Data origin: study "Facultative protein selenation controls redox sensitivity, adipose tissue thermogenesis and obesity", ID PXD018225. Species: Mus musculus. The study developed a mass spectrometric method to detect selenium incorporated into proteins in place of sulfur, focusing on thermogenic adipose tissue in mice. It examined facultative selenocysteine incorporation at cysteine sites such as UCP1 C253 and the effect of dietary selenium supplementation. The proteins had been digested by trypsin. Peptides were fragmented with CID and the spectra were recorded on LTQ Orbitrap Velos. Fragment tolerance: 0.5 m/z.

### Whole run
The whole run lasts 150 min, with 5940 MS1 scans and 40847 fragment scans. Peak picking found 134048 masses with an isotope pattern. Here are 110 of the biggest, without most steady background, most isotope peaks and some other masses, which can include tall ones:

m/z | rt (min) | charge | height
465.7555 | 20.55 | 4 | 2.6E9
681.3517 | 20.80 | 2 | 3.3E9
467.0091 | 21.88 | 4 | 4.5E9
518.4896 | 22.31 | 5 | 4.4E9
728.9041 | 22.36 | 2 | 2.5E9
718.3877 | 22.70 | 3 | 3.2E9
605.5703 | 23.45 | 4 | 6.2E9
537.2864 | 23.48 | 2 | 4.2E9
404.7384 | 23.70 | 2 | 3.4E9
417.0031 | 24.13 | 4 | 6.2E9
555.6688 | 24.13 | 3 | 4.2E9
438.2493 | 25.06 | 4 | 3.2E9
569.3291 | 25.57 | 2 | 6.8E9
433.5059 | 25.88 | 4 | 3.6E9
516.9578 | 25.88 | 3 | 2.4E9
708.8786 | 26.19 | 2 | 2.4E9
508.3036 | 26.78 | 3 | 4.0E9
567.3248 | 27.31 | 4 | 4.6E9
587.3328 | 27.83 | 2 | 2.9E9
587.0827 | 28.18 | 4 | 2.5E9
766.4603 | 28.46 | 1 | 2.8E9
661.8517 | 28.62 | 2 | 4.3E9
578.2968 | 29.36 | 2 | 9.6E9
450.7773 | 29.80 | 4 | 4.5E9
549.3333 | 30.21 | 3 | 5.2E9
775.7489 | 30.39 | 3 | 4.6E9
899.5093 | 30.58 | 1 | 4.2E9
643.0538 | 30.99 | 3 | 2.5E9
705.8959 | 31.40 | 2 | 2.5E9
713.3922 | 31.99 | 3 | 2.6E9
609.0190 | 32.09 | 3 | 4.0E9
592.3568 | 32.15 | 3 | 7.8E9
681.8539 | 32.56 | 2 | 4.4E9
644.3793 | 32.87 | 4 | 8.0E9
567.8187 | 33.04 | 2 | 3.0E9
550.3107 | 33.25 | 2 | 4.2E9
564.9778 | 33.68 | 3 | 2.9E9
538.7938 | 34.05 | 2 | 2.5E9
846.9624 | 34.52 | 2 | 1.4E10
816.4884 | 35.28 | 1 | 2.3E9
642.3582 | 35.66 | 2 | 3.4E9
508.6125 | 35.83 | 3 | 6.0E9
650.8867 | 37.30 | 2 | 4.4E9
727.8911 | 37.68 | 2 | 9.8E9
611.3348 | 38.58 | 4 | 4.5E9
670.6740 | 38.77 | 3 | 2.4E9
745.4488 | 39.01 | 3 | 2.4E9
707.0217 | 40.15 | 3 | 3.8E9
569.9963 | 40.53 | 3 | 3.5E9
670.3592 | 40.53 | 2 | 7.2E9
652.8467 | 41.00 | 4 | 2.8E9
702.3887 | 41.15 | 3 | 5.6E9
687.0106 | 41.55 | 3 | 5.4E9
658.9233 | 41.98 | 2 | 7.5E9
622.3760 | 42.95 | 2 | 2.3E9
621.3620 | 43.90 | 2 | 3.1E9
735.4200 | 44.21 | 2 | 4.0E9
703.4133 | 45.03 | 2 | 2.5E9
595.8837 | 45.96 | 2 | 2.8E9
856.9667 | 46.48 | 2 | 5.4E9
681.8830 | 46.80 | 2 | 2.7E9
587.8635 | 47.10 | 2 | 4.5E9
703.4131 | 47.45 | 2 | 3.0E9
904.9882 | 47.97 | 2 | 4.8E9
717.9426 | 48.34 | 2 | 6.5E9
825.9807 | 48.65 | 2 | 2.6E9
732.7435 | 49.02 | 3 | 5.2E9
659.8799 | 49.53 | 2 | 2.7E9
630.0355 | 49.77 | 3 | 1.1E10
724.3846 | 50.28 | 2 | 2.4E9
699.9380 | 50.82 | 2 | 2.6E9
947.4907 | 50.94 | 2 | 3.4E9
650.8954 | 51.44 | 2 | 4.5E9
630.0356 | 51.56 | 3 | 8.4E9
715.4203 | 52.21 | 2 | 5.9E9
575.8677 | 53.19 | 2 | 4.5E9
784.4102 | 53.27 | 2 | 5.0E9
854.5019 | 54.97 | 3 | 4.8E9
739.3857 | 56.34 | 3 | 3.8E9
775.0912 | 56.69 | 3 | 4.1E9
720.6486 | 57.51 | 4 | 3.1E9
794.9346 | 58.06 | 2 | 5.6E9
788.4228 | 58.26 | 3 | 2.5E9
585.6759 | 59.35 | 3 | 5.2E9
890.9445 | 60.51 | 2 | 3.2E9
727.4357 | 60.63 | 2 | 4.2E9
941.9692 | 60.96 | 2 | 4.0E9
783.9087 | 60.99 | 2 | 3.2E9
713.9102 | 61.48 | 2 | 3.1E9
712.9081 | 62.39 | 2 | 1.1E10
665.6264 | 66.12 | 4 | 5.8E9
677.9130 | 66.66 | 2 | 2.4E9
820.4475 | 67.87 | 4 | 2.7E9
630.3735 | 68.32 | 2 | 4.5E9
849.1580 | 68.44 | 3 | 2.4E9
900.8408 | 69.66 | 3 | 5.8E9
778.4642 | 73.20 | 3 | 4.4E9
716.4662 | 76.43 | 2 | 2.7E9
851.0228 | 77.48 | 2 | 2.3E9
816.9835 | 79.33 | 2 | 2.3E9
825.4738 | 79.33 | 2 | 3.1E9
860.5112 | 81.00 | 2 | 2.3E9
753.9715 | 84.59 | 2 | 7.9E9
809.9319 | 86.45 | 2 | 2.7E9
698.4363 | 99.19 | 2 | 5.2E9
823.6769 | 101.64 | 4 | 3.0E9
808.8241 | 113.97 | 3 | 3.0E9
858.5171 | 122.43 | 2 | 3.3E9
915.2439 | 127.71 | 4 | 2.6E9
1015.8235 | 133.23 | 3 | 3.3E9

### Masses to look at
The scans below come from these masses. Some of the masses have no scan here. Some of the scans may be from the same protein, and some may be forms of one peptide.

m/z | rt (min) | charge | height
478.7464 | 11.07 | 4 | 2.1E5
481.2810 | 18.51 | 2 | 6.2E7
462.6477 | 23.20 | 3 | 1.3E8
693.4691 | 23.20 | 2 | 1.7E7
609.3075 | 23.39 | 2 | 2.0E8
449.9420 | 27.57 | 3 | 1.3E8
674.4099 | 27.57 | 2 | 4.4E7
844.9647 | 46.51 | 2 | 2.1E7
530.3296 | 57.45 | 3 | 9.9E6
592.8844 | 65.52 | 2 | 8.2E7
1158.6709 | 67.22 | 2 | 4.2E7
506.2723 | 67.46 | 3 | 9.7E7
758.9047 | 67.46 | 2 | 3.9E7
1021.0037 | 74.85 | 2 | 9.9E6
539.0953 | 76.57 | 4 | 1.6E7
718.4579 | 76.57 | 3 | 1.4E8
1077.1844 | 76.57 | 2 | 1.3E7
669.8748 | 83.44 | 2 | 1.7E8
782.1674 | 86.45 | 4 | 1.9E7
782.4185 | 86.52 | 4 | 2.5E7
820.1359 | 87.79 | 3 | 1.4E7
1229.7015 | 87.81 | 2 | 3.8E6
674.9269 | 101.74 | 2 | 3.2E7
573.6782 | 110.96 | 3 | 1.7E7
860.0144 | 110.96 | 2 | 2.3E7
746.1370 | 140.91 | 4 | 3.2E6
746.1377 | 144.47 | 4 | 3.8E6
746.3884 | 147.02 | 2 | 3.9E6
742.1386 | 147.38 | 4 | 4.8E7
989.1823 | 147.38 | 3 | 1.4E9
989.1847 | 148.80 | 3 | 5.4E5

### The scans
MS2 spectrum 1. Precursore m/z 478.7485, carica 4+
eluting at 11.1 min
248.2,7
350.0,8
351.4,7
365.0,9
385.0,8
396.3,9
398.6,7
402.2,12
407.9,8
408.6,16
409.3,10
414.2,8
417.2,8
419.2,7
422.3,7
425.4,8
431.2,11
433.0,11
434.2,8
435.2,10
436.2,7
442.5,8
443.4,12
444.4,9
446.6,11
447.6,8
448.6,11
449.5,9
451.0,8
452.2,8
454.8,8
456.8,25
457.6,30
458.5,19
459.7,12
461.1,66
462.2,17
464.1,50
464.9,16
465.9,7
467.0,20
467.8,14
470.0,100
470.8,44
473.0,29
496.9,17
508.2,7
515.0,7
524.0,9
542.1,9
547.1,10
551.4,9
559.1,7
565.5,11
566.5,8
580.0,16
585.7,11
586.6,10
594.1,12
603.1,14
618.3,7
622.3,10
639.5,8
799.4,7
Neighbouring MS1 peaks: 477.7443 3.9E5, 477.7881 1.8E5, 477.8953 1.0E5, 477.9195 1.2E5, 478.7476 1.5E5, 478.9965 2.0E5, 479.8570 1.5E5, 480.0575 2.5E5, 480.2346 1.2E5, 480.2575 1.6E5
Likeliest peptide: not identified

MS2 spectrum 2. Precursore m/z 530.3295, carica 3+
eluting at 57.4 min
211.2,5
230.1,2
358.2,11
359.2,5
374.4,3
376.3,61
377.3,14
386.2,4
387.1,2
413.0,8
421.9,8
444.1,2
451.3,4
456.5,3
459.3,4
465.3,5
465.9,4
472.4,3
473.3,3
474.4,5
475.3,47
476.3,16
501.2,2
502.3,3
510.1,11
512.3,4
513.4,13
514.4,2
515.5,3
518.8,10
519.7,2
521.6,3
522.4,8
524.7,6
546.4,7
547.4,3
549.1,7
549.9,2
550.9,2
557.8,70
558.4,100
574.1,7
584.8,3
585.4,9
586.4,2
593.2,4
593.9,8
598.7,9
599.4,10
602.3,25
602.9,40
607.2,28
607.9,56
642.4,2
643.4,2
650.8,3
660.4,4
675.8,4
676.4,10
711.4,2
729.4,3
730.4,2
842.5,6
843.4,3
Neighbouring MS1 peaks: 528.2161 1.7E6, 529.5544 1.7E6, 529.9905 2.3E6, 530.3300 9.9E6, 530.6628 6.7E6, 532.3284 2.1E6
Likeliest peptide: [TMT6plex]-EIIGSLSNAVK[TMT6plex] - confident, 99%
Source protein: F-BAR domain only protein 2 (Fcho2, Q3UQN2)
Labelled peaks:
358.2: y1-H2O
374.4: y5 2+
376.3: y1
377.3: y1 isotope
472.4: b2
474.4: y7 2+
475.3: y2
476.3: y2 isotope
513.4: b8-H2O 2+
522.4: b8 2+
546.4: y3
547.4: y3 isotope
557.8: b9 2+
585.4: b3
586.4: b3 isotope
607.2: b10 2+ or y10-H2O 2+
660.4: y4

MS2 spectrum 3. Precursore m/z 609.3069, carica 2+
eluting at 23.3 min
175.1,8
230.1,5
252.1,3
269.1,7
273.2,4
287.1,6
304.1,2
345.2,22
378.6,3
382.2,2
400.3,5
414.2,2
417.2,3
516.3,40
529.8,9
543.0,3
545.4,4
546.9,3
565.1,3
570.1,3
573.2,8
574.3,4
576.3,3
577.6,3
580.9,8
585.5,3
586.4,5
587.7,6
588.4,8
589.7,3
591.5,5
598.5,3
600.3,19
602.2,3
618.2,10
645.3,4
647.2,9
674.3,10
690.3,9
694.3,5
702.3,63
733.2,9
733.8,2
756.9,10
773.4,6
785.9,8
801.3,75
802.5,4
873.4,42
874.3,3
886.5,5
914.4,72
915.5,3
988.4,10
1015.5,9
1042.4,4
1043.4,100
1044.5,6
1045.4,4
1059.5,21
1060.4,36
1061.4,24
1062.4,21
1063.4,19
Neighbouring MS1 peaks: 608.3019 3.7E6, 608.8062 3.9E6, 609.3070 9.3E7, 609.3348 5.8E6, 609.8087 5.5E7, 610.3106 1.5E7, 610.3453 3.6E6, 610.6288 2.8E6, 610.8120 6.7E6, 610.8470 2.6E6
Likeliest peptide: [TMT6plex]-DC[Nethylmaleimide]EVIER - confident, 99%
Source protein: Dynamin-1-like protein (Dnm1l, Q8K1M6)
Labelled peaks:
175.1: y1
287.1: y2-NH3
304.1: y2
345.2: b1
417.2: y3
516.3: y4
545.4: a2
573.2: b2
574.3: b2 isotope
600.3: parent-H2O 2+
645.3: y5
674.3: a3
702.3: b3
773.4: a4
801.3: b4
802.5: b4 isotope
873.4: y6
874.3: y6 isotope
886.5: a5
914.4: b5
915.5: b5 isotope
1015.5: a6
1043.4: b6
1044.5: b6 isotope

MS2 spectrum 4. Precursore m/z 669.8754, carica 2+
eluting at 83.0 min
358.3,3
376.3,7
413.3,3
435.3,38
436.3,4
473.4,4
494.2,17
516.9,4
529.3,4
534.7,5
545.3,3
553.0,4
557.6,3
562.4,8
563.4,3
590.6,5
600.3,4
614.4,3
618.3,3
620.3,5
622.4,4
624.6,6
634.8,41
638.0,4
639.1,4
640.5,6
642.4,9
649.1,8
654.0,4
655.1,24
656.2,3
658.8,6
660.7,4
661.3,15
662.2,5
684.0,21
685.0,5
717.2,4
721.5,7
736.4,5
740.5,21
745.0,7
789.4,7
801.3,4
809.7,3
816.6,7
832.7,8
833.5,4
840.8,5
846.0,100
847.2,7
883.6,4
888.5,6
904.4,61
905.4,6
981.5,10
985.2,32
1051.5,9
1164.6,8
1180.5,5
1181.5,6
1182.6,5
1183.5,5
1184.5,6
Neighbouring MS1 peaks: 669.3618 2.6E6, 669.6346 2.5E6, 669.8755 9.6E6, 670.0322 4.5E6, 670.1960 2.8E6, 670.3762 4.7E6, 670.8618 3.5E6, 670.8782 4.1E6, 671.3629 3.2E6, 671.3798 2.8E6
Likeliest peptide: [TMT6plex]-QGNLFDFLR - likely, 75%; or something unlisted - unlikely, 25%
Source protein: 5'-nucleotidase domain containing 2 (Nt5dc2, A0A2I3BR81), if the peptide is right
Labelled peaks:
358.3: b1
435.3: y3
436.3: y3 isotope
529.3: b3
614.4: a4
642.4: b4
789.4: b5
904.4: b6
905.4: b6 isotope
981.5: y8
1051.5: b7
1164.6: b8

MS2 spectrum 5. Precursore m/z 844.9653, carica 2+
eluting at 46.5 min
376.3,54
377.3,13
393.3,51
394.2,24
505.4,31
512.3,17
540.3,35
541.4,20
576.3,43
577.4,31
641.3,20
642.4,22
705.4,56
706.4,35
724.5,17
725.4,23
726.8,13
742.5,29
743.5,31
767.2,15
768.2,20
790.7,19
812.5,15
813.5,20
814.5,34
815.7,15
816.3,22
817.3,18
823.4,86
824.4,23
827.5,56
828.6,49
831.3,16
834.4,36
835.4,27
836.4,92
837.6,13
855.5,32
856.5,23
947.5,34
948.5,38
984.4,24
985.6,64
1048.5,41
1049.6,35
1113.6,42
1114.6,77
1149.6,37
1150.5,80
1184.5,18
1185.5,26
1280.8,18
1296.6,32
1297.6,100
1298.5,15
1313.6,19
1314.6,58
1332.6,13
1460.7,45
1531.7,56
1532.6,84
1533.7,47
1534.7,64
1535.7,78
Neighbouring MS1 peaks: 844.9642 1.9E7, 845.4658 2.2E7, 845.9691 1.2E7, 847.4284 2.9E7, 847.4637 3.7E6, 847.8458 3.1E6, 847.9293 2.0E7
Likeliest peptide: [TMT6plex]-YFTTLEEAEK[TMT6plex] - confident, 99%
Source protein: Sodium-independent sulfate anion transporter (Slc26a11, Q80ZD3)
Labelled peaks:
376.3: y1
377.3: y1 isotope
393.3: b1
505.4: y2
512.3: a2
540.3: b2
576.3: y3
641.3: b3
705.4: y4
724.5: b4-H2O
725.4: b4-NH3
742.5: b4
816.3: y5-H2O
834.4: y5
855.5: b5
947.5: y6
984.4: b6
1048.5: y7
1113.6: b7
1149.6: y8
1184.5: b8
1296.6: y9
1313.6: b9

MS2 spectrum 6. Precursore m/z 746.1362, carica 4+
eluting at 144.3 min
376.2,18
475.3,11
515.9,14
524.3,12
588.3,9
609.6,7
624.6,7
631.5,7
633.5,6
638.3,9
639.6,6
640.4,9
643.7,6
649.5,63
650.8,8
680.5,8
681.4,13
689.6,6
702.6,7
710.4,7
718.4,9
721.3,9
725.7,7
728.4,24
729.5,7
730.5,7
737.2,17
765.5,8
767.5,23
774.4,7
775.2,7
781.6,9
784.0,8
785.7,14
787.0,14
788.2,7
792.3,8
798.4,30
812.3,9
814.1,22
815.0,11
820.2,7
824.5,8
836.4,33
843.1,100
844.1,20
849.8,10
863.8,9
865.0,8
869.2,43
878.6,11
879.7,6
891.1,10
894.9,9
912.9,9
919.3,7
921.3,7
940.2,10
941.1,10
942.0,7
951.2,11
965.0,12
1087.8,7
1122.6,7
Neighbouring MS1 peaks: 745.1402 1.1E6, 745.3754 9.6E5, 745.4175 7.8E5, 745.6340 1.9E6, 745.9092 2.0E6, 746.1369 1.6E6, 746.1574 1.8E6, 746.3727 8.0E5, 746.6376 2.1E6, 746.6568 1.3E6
Likeliest peptide: [TMT6plex]-TLPPVHLVAC[Nethylmaleimide]ALDPM[Oxidation]LDDSVMFAR - confident, 98%
Source protein: Hormone-sensitive lipase (Lipe, P54310)
Labelled peaks:
524.3: y4
638.3: b4
649.5: y11 2+
710.4: y6
737.2: b5
785.7: b12 2+
798.4: y14 2+
843.1: b13 2+
912.9: y15 2+
940.2: y8
965.0: b15 2+

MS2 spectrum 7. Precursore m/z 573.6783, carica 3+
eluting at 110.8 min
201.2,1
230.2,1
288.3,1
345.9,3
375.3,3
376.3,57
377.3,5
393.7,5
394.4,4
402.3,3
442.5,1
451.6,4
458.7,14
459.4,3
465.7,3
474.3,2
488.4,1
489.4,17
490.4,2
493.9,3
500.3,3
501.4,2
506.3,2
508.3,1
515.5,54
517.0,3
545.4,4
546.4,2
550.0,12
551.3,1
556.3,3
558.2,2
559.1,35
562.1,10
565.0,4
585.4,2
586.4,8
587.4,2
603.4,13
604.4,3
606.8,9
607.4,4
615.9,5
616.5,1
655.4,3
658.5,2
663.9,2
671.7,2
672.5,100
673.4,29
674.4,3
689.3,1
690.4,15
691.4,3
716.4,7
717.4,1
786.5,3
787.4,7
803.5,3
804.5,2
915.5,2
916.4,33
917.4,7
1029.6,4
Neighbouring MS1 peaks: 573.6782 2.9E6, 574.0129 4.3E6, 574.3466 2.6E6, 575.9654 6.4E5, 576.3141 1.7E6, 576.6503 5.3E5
Likeliest peptide: [TMT6plex]-LELMAEISNLK[TMT6plex] - confident, 99%
Source protein: Liprin-beta-1 (Ppfibp1, Q8C8U0)
Labelled peaks:
376.3: y1
377.3: y1 isotope
402.3: y5 2+
458.7: b6 2+
489.4: y2
490.4: y2 isotope
515.5: b7 2+
550.0: b8-H2O 2+
559.1: b8 2+
586.4: y3-NH3
587.4: y3-NH3 isotope
603.4: y3
604.4: y3 isotope
606.8: b9-H2O 2+
672.5: b10 2+
690.4: y4
691.4: y4 isotope
716.4: b4
717.4: b4 isotope
786.5: y5-NH3
787.4: b5
803.5: y5
916.4: b6
917.4: b6 isotope
1029.6: b7

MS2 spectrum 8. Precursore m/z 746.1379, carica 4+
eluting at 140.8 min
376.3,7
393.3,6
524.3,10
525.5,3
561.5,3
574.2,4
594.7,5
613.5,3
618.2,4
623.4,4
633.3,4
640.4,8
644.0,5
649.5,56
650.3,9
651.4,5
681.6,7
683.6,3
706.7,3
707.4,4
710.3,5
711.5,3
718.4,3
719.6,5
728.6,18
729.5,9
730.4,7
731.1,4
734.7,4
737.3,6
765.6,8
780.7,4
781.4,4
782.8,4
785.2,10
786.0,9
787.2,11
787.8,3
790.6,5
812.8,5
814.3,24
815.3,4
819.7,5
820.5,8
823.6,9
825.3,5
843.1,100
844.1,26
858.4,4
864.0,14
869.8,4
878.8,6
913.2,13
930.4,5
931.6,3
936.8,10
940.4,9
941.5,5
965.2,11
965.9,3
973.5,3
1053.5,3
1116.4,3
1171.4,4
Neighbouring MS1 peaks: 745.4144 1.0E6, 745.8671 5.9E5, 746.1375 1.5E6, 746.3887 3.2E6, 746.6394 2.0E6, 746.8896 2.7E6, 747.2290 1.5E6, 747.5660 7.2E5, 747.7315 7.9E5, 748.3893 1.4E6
Same precursor as scan 6, but 3 min earlier. The peaks in common include that scan's b12 2+, b13 2+, b15 2+, y4, y6, y8, y11 2+ and y15 2+.
Likeliest peptide: [TMT6plex]-TLPPVHLVAC[Nethylmaleimide]ALDPM[Oxidation]LDDSVMFAR - confident, 99%
Source protein: Hormone-sensitive lipase (Lipe, P54310)
Labelled peaks:
393.3: y3
524.3: y4
623.4: y5
649.5: y11 2+
710.3: y6
737.3: b5
785.2: b12 2+
825.3: y7
843.1: b13 2+
913.2: y15 2+
940.4: y8
941.5: y8 isotope
965.2: b15 2+
1053.5: y9

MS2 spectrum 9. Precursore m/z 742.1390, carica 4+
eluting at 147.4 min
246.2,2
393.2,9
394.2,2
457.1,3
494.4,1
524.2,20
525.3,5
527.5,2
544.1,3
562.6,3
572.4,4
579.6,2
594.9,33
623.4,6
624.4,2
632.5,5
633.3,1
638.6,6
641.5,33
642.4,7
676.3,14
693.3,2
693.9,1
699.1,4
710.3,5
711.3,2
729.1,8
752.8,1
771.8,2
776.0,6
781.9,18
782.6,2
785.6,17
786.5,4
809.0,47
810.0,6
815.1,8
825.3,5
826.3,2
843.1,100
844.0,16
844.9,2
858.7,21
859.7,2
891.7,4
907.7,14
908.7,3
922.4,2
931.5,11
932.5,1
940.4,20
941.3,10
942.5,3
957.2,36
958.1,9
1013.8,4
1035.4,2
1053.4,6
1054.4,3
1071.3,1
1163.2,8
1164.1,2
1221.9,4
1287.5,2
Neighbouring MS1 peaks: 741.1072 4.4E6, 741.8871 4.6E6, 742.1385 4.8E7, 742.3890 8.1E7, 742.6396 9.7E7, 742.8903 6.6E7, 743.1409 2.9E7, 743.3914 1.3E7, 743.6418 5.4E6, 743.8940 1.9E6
Relative to scan 6, the neutral mass is about 15.99 Da lighter. Recurring here: scan 6's b12 2+, b13 2+, y4, y6 and y8. Shifted by that mass, divided by the ion's charge: that scan's b15 2+ to 957.2, y11 2+ to 641.5.
Likeliest peptide: [TMT6plex]-TLPPVHLVAC[Nethylmaleimide]ALDPMLDDSVMFAR - confident, 99%
Source protein: Hormone-sensitive lipase (Lipe, P54310)
Labelled peaks:
246.2: y2
393.2: y3
394.2: y3 isotope
524.2: y4
525.3: y4 isotope
544.1: b8 2+
623.4: y5
624.4: y5 isotope
641.5: y11 2+
710.3: y6
711.3: y6 isotope
729.1: b11 2+
781.9: y14-H2O 2+
785.6: b12 2+
809.0: y21 3+
825.3: y7
826.3: y7 isotope
843.1: b13 2+
891.7: b14 2+
922.4: y8-H2O
931.5: y16-H2O 2+
940.4: y8
941.3: y8 isotope
957.2: b15 2+
1013.8: b16 2+
1053.4: y9
1054.4: y9 isotope
1163.2: b19-H2O 2+

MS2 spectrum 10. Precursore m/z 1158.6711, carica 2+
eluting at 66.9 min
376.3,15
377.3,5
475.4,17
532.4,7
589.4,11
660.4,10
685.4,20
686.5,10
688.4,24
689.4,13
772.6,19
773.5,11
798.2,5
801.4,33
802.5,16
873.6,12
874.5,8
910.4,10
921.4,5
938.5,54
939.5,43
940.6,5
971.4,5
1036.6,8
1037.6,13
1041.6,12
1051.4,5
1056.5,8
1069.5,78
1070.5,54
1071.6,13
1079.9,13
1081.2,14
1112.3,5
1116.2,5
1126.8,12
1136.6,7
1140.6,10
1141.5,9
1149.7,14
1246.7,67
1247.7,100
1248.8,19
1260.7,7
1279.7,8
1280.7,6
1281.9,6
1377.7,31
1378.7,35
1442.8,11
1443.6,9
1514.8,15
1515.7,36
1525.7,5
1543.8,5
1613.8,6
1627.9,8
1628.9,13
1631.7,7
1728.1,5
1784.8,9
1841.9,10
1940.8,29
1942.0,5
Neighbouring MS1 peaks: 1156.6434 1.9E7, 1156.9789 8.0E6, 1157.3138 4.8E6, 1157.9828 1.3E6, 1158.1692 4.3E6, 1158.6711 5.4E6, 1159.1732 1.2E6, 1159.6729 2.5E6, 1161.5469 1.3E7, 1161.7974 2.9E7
Likeliest peptide: [TMT6plex]-SSQGVLHMPLYTSPIVK[TMT6plex] selected as M+1 - confident, 99%
Source protein: Hormone-sensitive lipase (Lipe, P54310)
Labelled peaks:
376.3: y1 or a2
475.4: y2
532.4: b3
589.4: b4
660.4: a5
685.4: y4
686.5: y4 isotope
688.4: b5
689.4: b5 isotope
772.6: y5 or b12 2+
801.4: b6
802.5: b6 isotope
873.6: y6
874.5: y6 isotope
910.4: a7
921.4: b7-NH3
938.5: b7
1036.6: y7
1041.6: a8
1051.4: b8-H2O
1069.5: b8
1070.5: b8 isotope
1149.7: y8
1246.7: y9
1279.7: b10
1280.7: b10 isotope
1377.7: y10
1442.8: b11
1443.6: b11 isotope
1514.8: y11
1525.7: b12-H2O
1543.8: b12
1613.8: b13-NH3
1627.9: y12
1728.1: b14

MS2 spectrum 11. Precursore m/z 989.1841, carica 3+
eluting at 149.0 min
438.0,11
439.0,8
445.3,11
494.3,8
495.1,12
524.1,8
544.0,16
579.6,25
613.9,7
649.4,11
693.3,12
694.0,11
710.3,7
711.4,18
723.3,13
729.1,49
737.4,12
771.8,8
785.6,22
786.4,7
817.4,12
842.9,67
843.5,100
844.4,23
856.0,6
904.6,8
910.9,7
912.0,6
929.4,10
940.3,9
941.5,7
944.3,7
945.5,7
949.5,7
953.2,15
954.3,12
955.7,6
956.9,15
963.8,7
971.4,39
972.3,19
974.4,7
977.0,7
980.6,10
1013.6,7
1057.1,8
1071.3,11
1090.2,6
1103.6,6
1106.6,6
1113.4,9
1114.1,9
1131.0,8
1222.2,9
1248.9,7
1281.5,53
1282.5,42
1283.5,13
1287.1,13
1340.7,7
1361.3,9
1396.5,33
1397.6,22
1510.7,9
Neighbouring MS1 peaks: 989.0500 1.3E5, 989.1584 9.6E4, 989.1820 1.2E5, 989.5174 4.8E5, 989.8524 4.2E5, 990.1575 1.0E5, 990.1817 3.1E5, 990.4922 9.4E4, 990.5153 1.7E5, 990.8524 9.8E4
Same neutral mass as scan 9, in a different charge state, but 2 min later. The peaks in common include scan 9's b11 2+, b12 2+, b13 2+, b15 2+, b16 2+, y4, y6 and y8.
Likeliest peptide: [TMT6plex]-TLPPVHLVAC[Nethylmaleimide]ALDPMLDDSVMFAR - confident, 99%
Source protein: Hormone-sensitive lipase (Lipe, P54310)
Labelled peaks:
438.0: b6 2+
494.3: b7 2+
524.1: y4
544.0: b8 2+
579.6: b9 2+
693.3: b10 2+ or y6-NH3
710.3: y6
729.1: b11 2+
737.4: b5
785.6: b12 2+
842.9: b13 2+
940.3: y8
956.9: b15 2+
1013.6: b16 2+
1071.3: b17 2+
1281.5: y11
1282.5: y11 isotope
1287.1: b21 2+
1396.5: y12
1397.6: y12 isotope

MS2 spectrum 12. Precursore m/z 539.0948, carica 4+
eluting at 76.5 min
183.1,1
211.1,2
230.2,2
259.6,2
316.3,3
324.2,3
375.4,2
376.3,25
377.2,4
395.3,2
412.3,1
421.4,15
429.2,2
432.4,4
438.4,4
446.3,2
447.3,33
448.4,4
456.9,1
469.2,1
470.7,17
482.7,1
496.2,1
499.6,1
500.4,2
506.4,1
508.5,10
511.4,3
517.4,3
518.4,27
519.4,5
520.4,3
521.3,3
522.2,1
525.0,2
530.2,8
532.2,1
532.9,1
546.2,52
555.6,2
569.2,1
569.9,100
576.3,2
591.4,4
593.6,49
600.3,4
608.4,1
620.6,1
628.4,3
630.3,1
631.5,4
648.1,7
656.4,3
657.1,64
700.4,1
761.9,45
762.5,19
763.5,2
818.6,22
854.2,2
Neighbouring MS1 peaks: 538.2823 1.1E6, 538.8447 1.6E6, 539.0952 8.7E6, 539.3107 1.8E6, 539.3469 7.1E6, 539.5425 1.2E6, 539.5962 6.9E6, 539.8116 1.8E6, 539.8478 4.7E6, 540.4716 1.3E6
Likeliest peptide: [TMT6plex]-LK[TMT6plex]PDDATIPLLAAK[TMT6plex] - confident, 99%
Source protein: Tetratricopeptide repeat protein 7B (Ttc7b, E9Q6P5)
Labelled peaks:
316.3: y4 2+
376.3: y1
377.2: y1 isotope
421.4: y6 2+
447.3: y2
448.4: y2 isotope
500.4: y3-H2O
518.4: y3
519.4: y3 isotope
600.3: b7 2+
631.5: y4
657.1: b8 2+
761.9: b10 2+
818.6: b11 2+
854.2: b12 2+

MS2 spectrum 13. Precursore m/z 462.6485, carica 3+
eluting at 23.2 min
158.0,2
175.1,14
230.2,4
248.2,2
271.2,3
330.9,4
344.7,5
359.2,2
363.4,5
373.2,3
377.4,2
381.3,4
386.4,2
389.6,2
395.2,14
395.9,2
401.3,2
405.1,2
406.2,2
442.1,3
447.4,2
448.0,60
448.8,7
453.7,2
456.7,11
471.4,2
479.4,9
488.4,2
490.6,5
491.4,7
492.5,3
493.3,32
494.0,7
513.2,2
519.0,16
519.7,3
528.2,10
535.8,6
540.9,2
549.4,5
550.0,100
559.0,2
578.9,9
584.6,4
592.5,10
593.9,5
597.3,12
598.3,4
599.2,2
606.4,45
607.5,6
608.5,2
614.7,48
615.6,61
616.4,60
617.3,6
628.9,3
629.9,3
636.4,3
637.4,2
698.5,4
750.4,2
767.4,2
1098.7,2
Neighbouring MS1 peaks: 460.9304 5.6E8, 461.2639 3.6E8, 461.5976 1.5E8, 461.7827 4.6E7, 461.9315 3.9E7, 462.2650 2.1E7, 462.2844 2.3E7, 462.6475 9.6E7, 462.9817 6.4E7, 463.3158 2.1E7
Likeliest peptide: [TMT6plex]-TK[TMT6plex]TPVLIR - confident, 99%
Source protein: Isoleucine--tRNA ligase, mitochondrial (Iars2, Q8BIJ6)
Labelled peaks:
175.1: y1
271.2: y2-NH3
344.7: b2 2+
395.2: b3 2+
456.7: parent-H2O 3+
493.3: b5 2+
528.2: y7 2+
550.0: b6 2+
597.3: y5
598.3: y5 isotope
606.4: b7 2+
698.5: y6
1098.7: b6

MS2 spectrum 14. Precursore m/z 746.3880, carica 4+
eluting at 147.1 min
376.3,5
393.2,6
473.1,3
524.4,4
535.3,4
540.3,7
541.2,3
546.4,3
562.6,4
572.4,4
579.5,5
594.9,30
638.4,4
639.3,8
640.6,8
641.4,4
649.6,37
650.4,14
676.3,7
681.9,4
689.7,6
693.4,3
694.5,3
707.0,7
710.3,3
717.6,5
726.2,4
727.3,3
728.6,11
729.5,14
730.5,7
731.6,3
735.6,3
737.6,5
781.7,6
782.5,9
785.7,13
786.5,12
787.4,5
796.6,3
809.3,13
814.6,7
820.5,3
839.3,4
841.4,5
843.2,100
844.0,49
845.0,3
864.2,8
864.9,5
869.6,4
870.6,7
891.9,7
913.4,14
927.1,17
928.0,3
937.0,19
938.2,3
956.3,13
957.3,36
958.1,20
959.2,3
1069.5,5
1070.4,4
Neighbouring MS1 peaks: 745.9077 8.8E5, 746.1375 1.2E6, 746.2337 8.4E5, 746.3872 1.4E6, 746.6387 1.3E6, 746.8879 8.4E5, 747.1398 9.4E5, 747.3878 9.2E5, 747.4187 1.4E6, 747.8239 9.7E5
Likeliest peptide: [TMT6plex]-TLPPVHLVAC[Nethylmaleimide]ALDPMLDDSVM[Oxidation]FAR selected as M+1 - confident, 99%
Source protein: Hormone-sensitive lipase (Lipe, P54310)
Labelled peaks:
393.2: y3
540.3: y4
638.4: b4
639.3: y5
649.6: y11 2+
707.0: y12 2+
737.6: b5
782.5: y20 3+
785.7: b12 2+
841.4: y7
843.2: b13 2+
913.4: y15 2+
956.3: y8
957.3: b15 2+
1069.5: y9
1070.4: y9 isotope

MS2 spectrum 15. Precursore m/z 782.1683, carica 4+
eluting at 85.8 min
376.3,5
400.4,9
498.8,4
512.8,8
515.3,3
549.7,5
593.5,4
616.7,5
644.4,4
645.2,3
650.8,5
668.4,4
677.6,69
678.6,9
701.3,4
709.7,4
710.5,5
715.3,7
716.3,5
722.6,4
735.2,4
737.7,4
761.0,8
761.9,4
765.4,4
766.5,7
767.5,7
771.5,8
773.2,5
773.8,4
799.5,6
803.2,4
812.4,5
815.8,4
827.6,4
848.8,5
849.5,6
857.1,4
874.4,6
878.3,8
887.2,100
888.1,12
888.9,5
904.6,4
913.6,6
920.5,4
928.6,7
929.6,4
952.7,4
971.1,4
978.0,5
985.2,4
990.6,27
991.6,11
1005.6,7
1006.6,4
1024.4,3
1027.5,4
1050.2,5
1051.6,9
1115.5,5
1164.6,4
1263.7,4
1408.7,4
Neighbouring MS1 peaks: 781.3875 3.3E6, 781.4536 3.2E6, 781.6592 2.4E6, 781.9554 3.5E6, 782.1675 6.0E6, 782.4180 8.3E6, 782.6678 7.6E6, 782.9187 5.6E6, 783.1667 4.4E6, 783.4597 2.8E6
Likeliest peptide: [TMT6plex]-ERPGLIEFEEC[Nethylmaleimide]DPASAVEGIK[TMT6plex]PR - confident, 99%
Source protein: F-BAR domain only protein 2 (Fcho2, Q3UQN2)
Labelled peaks:
400.4: y5 2+
512.8: b7 2+
515.3: b2
677.6: y11 2+
735.2: y12 2+
765.4: b5-NH3
799.5: y5
887.2: b12 2+
913.6: y14 2+
928.6: y6
929.6: y6 isotope
971.1: b14 2+
978.0: y15 2+
1027.5: y7
1050.2: b16 2+
1051.6: y16 2+

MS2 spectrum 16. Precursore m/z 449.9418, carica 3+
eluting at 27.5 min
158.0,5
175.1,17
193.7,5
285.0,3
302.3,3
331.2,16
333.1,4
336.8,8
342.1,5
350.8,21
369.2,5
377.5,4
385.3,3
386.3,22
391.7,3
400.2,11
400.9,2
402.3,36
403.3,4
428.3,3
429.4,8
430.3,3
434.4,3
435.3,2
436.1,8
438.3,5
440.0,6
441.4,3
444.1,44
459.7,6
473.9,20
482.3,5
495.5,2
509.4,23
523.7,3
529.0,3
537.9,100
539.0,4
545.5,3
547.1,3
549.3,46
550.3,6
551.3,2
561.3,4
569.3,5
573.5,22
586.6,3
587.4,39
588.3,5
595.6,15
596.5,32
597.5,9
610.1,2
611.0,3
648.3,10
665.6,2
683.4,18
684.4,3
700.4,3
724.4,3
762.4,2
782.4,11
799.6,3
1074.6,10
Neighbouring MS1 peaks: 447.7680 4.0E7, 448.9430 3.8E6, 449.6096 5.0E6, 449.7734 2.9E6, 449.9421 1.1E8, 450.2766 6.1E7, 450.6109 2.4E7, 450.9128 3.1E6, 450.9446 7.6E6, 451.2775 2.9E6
Likeliest peptide: [TMT6plex]-RLSNVFAGVR - confident, 99%
Source protein: Hormone-sensitive lipase (Lipe, P54310)
Labelled peaks:
175.1: y1
193.7: b1 2+
331.2: y3
350.8: b4 2+
386.3: b1
400.2: b5 2+
402.3: y4
403.3: y4 isotope
444.1: parent-H2O 3+
473.9: b6 2+
509.4: b7 2+
537.9: b8 2+
549.3: y5
550.3: y5 isotope
587.4: b9 2+
648.3: y6
683.4: b4-NH3
684.4: b4-NH3 isotope
700.4: b4
762.4: y7
799.6: b5
1074.6: b8

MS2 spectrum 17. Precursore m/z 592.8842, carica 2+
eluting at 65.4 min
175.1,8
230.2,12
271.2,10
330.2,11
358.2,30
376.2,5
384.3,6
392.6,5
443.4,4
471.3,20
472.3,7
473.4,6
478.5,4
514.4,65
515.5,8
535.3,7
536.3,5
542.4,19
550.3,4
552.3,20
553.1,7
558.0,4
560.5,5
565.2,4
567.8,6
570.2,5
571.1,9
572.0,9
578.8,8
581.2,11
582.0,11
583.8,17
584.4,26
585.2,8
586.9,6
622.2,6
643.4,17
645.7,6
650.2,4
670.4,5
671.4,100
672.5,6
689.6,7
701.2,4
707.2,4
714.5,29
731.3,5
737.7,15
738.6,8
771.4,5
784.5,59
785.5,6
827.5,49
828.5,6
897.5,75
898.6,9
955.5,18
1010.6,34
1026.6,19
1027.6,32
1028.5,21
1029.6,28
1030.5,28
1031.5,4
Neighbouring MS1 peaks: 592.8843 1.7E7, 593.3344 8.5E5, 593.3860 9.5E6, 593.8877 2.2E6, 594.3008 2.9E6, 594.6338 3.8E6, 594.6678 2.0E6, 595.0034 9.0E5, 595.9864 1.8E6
Likeliest peptide: [TMT6plex]-QLAEILLR - confident, 99%
Source protein: Tetratricopeptide repeat protein 7B (Ttc7b, E9Q6P5)
Labelled peaks:
175.1: y1
271.2: y2-NH3
330.2: a1
358.2: b1
384.3: y3-NH3
443.4: a2
471.3: b2
472.3: b2 isotope
514.4: y4
515.5: y4 isotope
542.4: b3
583.8: parent-H2O 2+
643.4: y5
671.4: b4
672.5: b4 isotope
714.5: y6
784.5: b5
785.5: b5 isotope
827.5: y7
828.5: y7 isotope
897.5: b6
898.6: b6 isotope
1010.6: b7

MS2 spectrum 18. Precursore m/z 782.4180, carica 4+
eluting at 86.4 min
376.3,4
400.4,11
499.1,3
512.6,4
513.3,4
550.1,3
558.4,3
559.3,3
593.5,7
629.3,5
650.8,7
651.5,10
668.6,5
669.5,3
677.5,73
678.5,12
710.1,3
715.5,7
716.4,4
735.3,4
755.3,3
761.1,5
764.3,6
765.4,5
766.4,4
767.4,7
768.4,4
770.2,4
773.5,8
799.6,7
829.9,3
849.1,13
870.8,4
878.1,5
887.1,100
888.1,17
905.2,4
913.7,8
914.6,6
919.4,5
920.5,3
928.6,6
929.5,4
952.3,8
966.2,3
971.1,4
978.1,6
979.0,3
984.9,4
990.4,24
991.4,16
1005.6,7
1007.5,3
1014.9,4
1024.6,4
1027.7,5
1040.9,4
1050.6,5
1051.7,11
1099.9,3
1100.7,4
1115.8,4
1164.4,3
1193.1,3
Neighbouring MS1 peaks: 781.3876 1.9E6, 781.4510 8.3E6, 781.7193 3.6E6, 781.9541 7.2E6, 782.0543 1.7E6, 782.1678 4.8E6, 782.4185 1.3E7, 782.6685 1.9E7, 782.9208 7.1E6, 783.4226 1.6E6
Likeliest peptide: [TMT6plex]-ERPGLIEFEEC[Nethylmaleimide]DPASAVEGIK[TMT6plex]PR selected as M+1 - confident, 99%
Source protein: F-BAR domain only protein 2 (Fcho2, Q3UQN2)
Labelled peaks:
400.4: y5 2+
677.5: y11 2+
799.6: y5
849.1: y13 2+
887.1: b12 2+
913.7: y14 2+
928.6: y6
929.5: y6 isotope
952.3: b21 3+
971.1: b14 2+
978.1: y15 2+
1024.6: b7
1027.7: y7
1051.7: y16 2+

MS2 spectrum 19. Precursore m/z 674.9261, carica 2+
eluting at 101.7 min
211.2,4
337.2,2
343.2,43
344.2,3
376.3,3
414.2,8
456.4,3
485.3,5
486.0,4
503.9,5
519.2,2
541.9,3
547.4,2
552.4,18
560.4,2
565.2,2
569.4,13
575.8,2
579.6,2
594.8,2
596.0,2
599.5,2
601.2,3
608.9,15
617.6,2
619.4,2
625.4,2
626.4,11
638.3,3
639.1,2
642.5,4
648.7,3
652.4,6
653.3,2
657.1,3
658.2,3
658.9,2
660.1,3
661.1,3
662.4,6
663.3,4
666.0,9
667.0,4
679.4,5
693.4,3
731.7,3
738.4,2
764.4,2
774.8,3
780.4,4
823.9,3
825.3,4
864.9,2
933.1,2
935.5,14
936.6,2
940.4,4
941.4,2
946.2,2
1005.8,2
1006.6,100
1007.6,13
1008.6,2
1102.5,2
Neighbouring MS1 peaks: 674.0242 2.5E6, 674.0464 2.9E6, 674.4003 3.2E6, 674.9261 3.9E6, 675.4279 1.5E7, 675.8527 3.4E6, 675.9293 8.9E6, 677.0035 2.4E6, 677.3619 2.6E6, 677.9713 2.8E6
Likeliest peptide: [TMT6plex]-LILTPPAAPLN - confident, 99%
Source protein: Hormone-sensitive lipase (Lipe, P54310)
Labelled peaks:
343.2: y3
414.2: y4
456.4: b2
485.3: y5
552.4: b3-NH3 or b9 2+
569.4: b3
642.5: a4
652.4: b4-H2O
653.3: b4-H2O isotope
662.4: y7-NH3
666.0: parent-H2O 2+
679.4: y7
780.4: y8
935.5: b7
936.6: b7 isotope
1006.6: y10
1007.6: y10 isotope

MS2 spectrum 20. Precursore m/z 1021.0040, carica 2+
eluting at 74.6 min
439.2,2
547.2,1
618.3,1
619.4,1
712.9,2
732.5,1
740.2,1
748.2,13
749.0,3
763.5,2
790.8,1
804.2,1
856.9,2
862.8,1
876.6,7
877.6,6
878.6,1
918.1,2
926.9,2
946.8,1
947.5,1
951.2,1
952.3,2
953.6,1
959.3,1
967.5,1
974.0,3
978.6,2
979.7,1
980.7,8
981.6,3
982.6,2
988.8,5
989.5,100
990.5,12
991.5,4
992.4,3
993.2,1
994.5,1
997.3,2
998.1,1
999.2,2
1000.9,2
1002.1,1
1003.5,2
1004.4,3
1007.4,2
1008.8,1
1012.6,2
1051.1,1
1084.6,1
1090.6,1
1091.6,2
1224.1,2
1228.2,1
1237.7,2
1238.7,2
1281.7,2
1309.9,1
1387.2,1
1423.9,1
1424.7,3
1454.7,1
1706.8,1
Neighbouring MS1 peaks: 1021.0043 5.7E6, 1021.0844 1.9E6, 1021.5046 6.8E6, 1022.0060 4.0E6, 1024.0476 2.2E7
Likeliest peptide: no reliable match

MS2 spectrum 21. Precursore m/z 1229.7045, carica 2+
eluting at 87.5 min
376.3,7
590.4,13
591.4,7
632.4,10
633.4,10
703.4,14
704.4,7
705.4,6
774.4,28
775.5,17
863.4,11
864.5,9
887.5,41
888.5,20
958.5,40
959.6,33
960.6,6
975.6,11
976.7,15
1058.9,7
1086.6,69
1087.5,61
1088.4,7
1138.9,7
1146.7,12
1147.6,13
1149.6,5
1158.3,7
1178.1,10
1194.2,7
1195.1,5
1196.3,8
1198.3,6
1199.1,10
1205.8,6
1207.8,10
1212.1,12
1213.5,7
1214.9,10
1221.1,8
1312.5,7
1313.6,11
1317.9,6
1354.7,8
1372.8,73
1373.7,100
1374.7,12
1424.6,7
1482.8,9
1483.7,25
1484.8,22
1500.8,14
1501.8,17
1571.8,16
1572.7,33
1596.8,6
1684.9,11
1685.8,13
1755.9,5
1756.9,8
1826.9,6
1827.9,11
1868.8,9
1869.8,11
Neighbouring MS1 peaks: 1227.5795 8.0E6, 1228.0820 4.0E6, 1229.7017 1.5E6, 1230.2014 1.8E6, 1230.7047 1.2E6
Likeliest peptide: [TMT6plex]-SVSEAALAQPEGLLGTDTLK[TMT6plex] - confident, 99%
Source protein: Hormone-sensitive lipase (Lipe, P54310)
Labelled peaks:
376.3: y1
590.4: y3
591.4: y3 isotope
632.4: b4
703.4: b5
704.4: b5 isotope
705.4: y4
774.4: b6
775.5: b6 isotope
863.4: y6
887.5: b7
888.5: b7 isotope
958.5: b8
976.7: y7
1086.6: b9
1146.7: y9
1354.7: y11-H2O
1372.8: y11
1482.8: b13
1483.7: y12-NH3
1484.8: y12-NH3 isotope
1500.8: y12
1571.8: y13
1684.9: y14
1685.8: y14 isotope
1755.9: y15
1826.9: y16
1868.8: b17
1869.8: b17 isotope

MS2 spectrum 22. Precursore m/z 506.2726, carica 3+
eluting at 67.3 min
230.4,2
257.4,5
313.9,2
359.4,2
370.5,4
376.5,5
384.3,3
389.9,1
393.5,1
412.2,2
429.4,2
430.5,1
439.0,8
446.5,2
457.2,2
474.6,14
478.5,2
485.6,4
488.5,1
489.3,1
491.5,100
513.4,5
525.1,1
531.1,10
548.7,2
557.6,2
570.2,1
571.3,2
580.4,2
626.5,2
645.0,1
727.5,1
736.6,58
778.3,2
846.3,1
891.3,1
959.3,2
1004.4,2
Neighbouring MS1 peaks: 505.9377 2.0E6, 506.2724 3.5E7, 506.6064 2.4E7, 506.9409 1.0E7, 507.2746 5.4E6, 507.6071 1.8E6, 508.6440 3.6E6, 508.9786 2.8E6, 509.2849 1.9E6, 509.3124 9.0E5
Likeliest peptide: C[Nethylmaleimide]C[Nethylmaleimide]LAHLLHK[TMT6plex] - confident, 99%
Source protein: Hormone-sensitive lipase (Lipe, P54310)
Labelled peaks:
257.4: y2 2+
313.9: y3 2+
370.5: y4 2+
376.5: y1
439.0: y5 2+
446.5: b6 2+
457.2: b2
474.6: y6 2+
513.4: y2
531.1: y7 2+
626.5: y3

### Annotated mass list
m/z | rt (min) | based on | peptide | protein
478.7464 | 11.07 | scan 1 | unknown | -
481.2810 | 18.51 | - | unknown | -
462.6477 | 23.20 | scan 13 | [TMT6plex]-TK[TMT6plex]TPVLIR | Iars2
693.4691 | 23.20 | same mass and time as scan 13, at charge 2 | [TMT6plex]-TK[TMT6plex]TPVLIR | Iars2
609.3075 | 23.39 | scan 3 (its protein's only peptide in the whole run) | [TMT6plex]-DC[Nethylmaleimide]EVIER | Dnm1l (rests on one peptide)
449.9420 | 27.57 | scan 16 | [TMT6plex]-RLSNVFAGVR | Lipe
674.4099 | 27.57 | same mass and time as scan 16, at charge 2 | [TMT6plex]-RLSNVFAGVR | Lipe
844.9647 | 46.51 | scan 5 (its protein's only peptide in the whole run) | [TMT6plex]-YFTTLEEAEK[TMT6plex] | Slc26a11 (rests on one peptide)
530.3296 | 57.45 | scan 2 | [TMT6plex]-EIIGSLSNAVK[TMT6plex] | Fcho2
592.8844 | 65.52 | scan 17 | [TMT6plex]-QLAEILLR | Ttc7b
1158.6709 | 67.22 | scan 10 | [TMT6plex]-SSQGVLHMPLYTSPIVK[TMT6plex] selected as M+1 | Lipe
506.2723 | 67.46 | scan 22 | C[Nethylmaleimide]C[Nethylmaleimide]LAHLLHK[TMT6plex] | Lipe
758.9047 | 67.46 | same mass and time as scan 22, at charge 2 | C[Nethylmaleimide]C[Nethylmaleimide]LAHLLHK[TMT6plex] | Lipe
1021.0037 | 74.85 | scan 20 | unknown | -
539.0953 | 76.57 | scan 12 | [TMT6plex]-LK[TMT6plex]PDDATIPLLAAK[TMT6plex] | Ttc7b
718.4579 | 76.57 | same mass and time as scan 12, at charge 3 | [TMT6plex]-LK[TMT6plex]PDDATIPLLAAK[TMT6plex] | Ttc7b
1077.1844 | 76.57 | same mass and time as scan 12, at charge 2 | [TMT6plex]-LK[TMT6plex]PDDATIPLLAAK[TMT6plex] | Ttc7b
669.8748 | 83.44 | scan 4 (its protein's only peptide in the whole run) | [TMT6plex]-QGNLFDFLR (uncertain) | Nt5dc2, if the peptide is right (rests on one peptide)
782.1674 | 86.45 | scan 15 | [TMT6plex]-ERPGLIEFEEC[Nethylmaleimide]DPASAVEGIK[TMT6plex]PR | Fcho2
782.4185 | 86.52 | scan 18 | [TMT6plex]-ERPGLIEFEEC[Nethylmaleimide]DPASAVEGIK[TMT6plex]PR selected as M+1 | Fcho2
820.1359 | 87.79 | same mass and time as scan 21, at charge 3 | [TMT6plex]-SVSEAALAQPEGLLGTDTLK[TMT6plex] | Lipe
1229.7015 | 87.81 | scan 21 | [TMT6plex]-SVSEAALAQPEGLLGTDTLK[TMT6plex] | Lipe
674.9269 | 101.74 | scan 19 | [TMT6plex]-LILTPPAAPLN | Lipe
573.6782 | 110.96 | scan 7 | [TMT6plex]-LELMAEISNLK[TMT6plex] | Ppfibp1
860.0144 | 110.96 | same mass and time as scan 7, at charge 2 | [TMT6plex]-LELMAEISNLK[TMT6plex] | Ppfibp1
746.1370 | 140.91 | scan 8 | [TMT6plex]-TLPPVHLVAC[Nethylmaleimide]ALDPM[Oxidation]LDDSVMFAR | Lipe
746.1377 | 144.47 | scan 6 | [TMT6plex]-TLPPVHLVAC[Nethylmaleimide]ALDPM[Oxidation]LDDSVMFAR | Lipe
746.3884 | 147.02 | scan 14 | [TMT6plex]-TLPPVHLVAC[Nethylmaleimide]ALDPMLDDSVM[Oxidation]FAR selected as M+1 | Lipe
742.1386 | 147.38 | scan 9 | [TMT6plex]-TLPPVHLVAC[Nethylmaleimide]ALDPMLDDSVMFAR | Lipe
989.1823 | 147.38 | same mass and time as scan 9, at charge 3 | [TMT6plex]-TLPPVHLVAC[Nethylmaleimide]ALDPMLDDSVMFAR | Lipe
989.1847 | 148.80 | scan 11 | [TMT6plex]-TLPPVHLVAC[Nethylmaleimide]ALDPMLDDSVMFAR | Lipe

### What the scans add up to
- Scans 2, 15 and 18: 2 peptides of F-BAR domain only protein 2 (Fcho2, Q3UQN2). These scans cover residues 215-225 and 263-285 of its 809 residues.
- Scans 6, 8, 9, 10, 11, 14, 16, 19, 21 and 22: 6 peptides of Hormone-sensitive lipase (Lipe, P54310). These scans cover residues 32-41, 81-89, 557-576, 650-666, 682-705 and 749-759 of its 759 residues.
- Scans 12 and 17: 2 peptides of Tetratricopeptide repeat protein 7B (Ttc7b, E9Q6P5). These scans cover residues 264-271 and 426-439 of its 843 residues.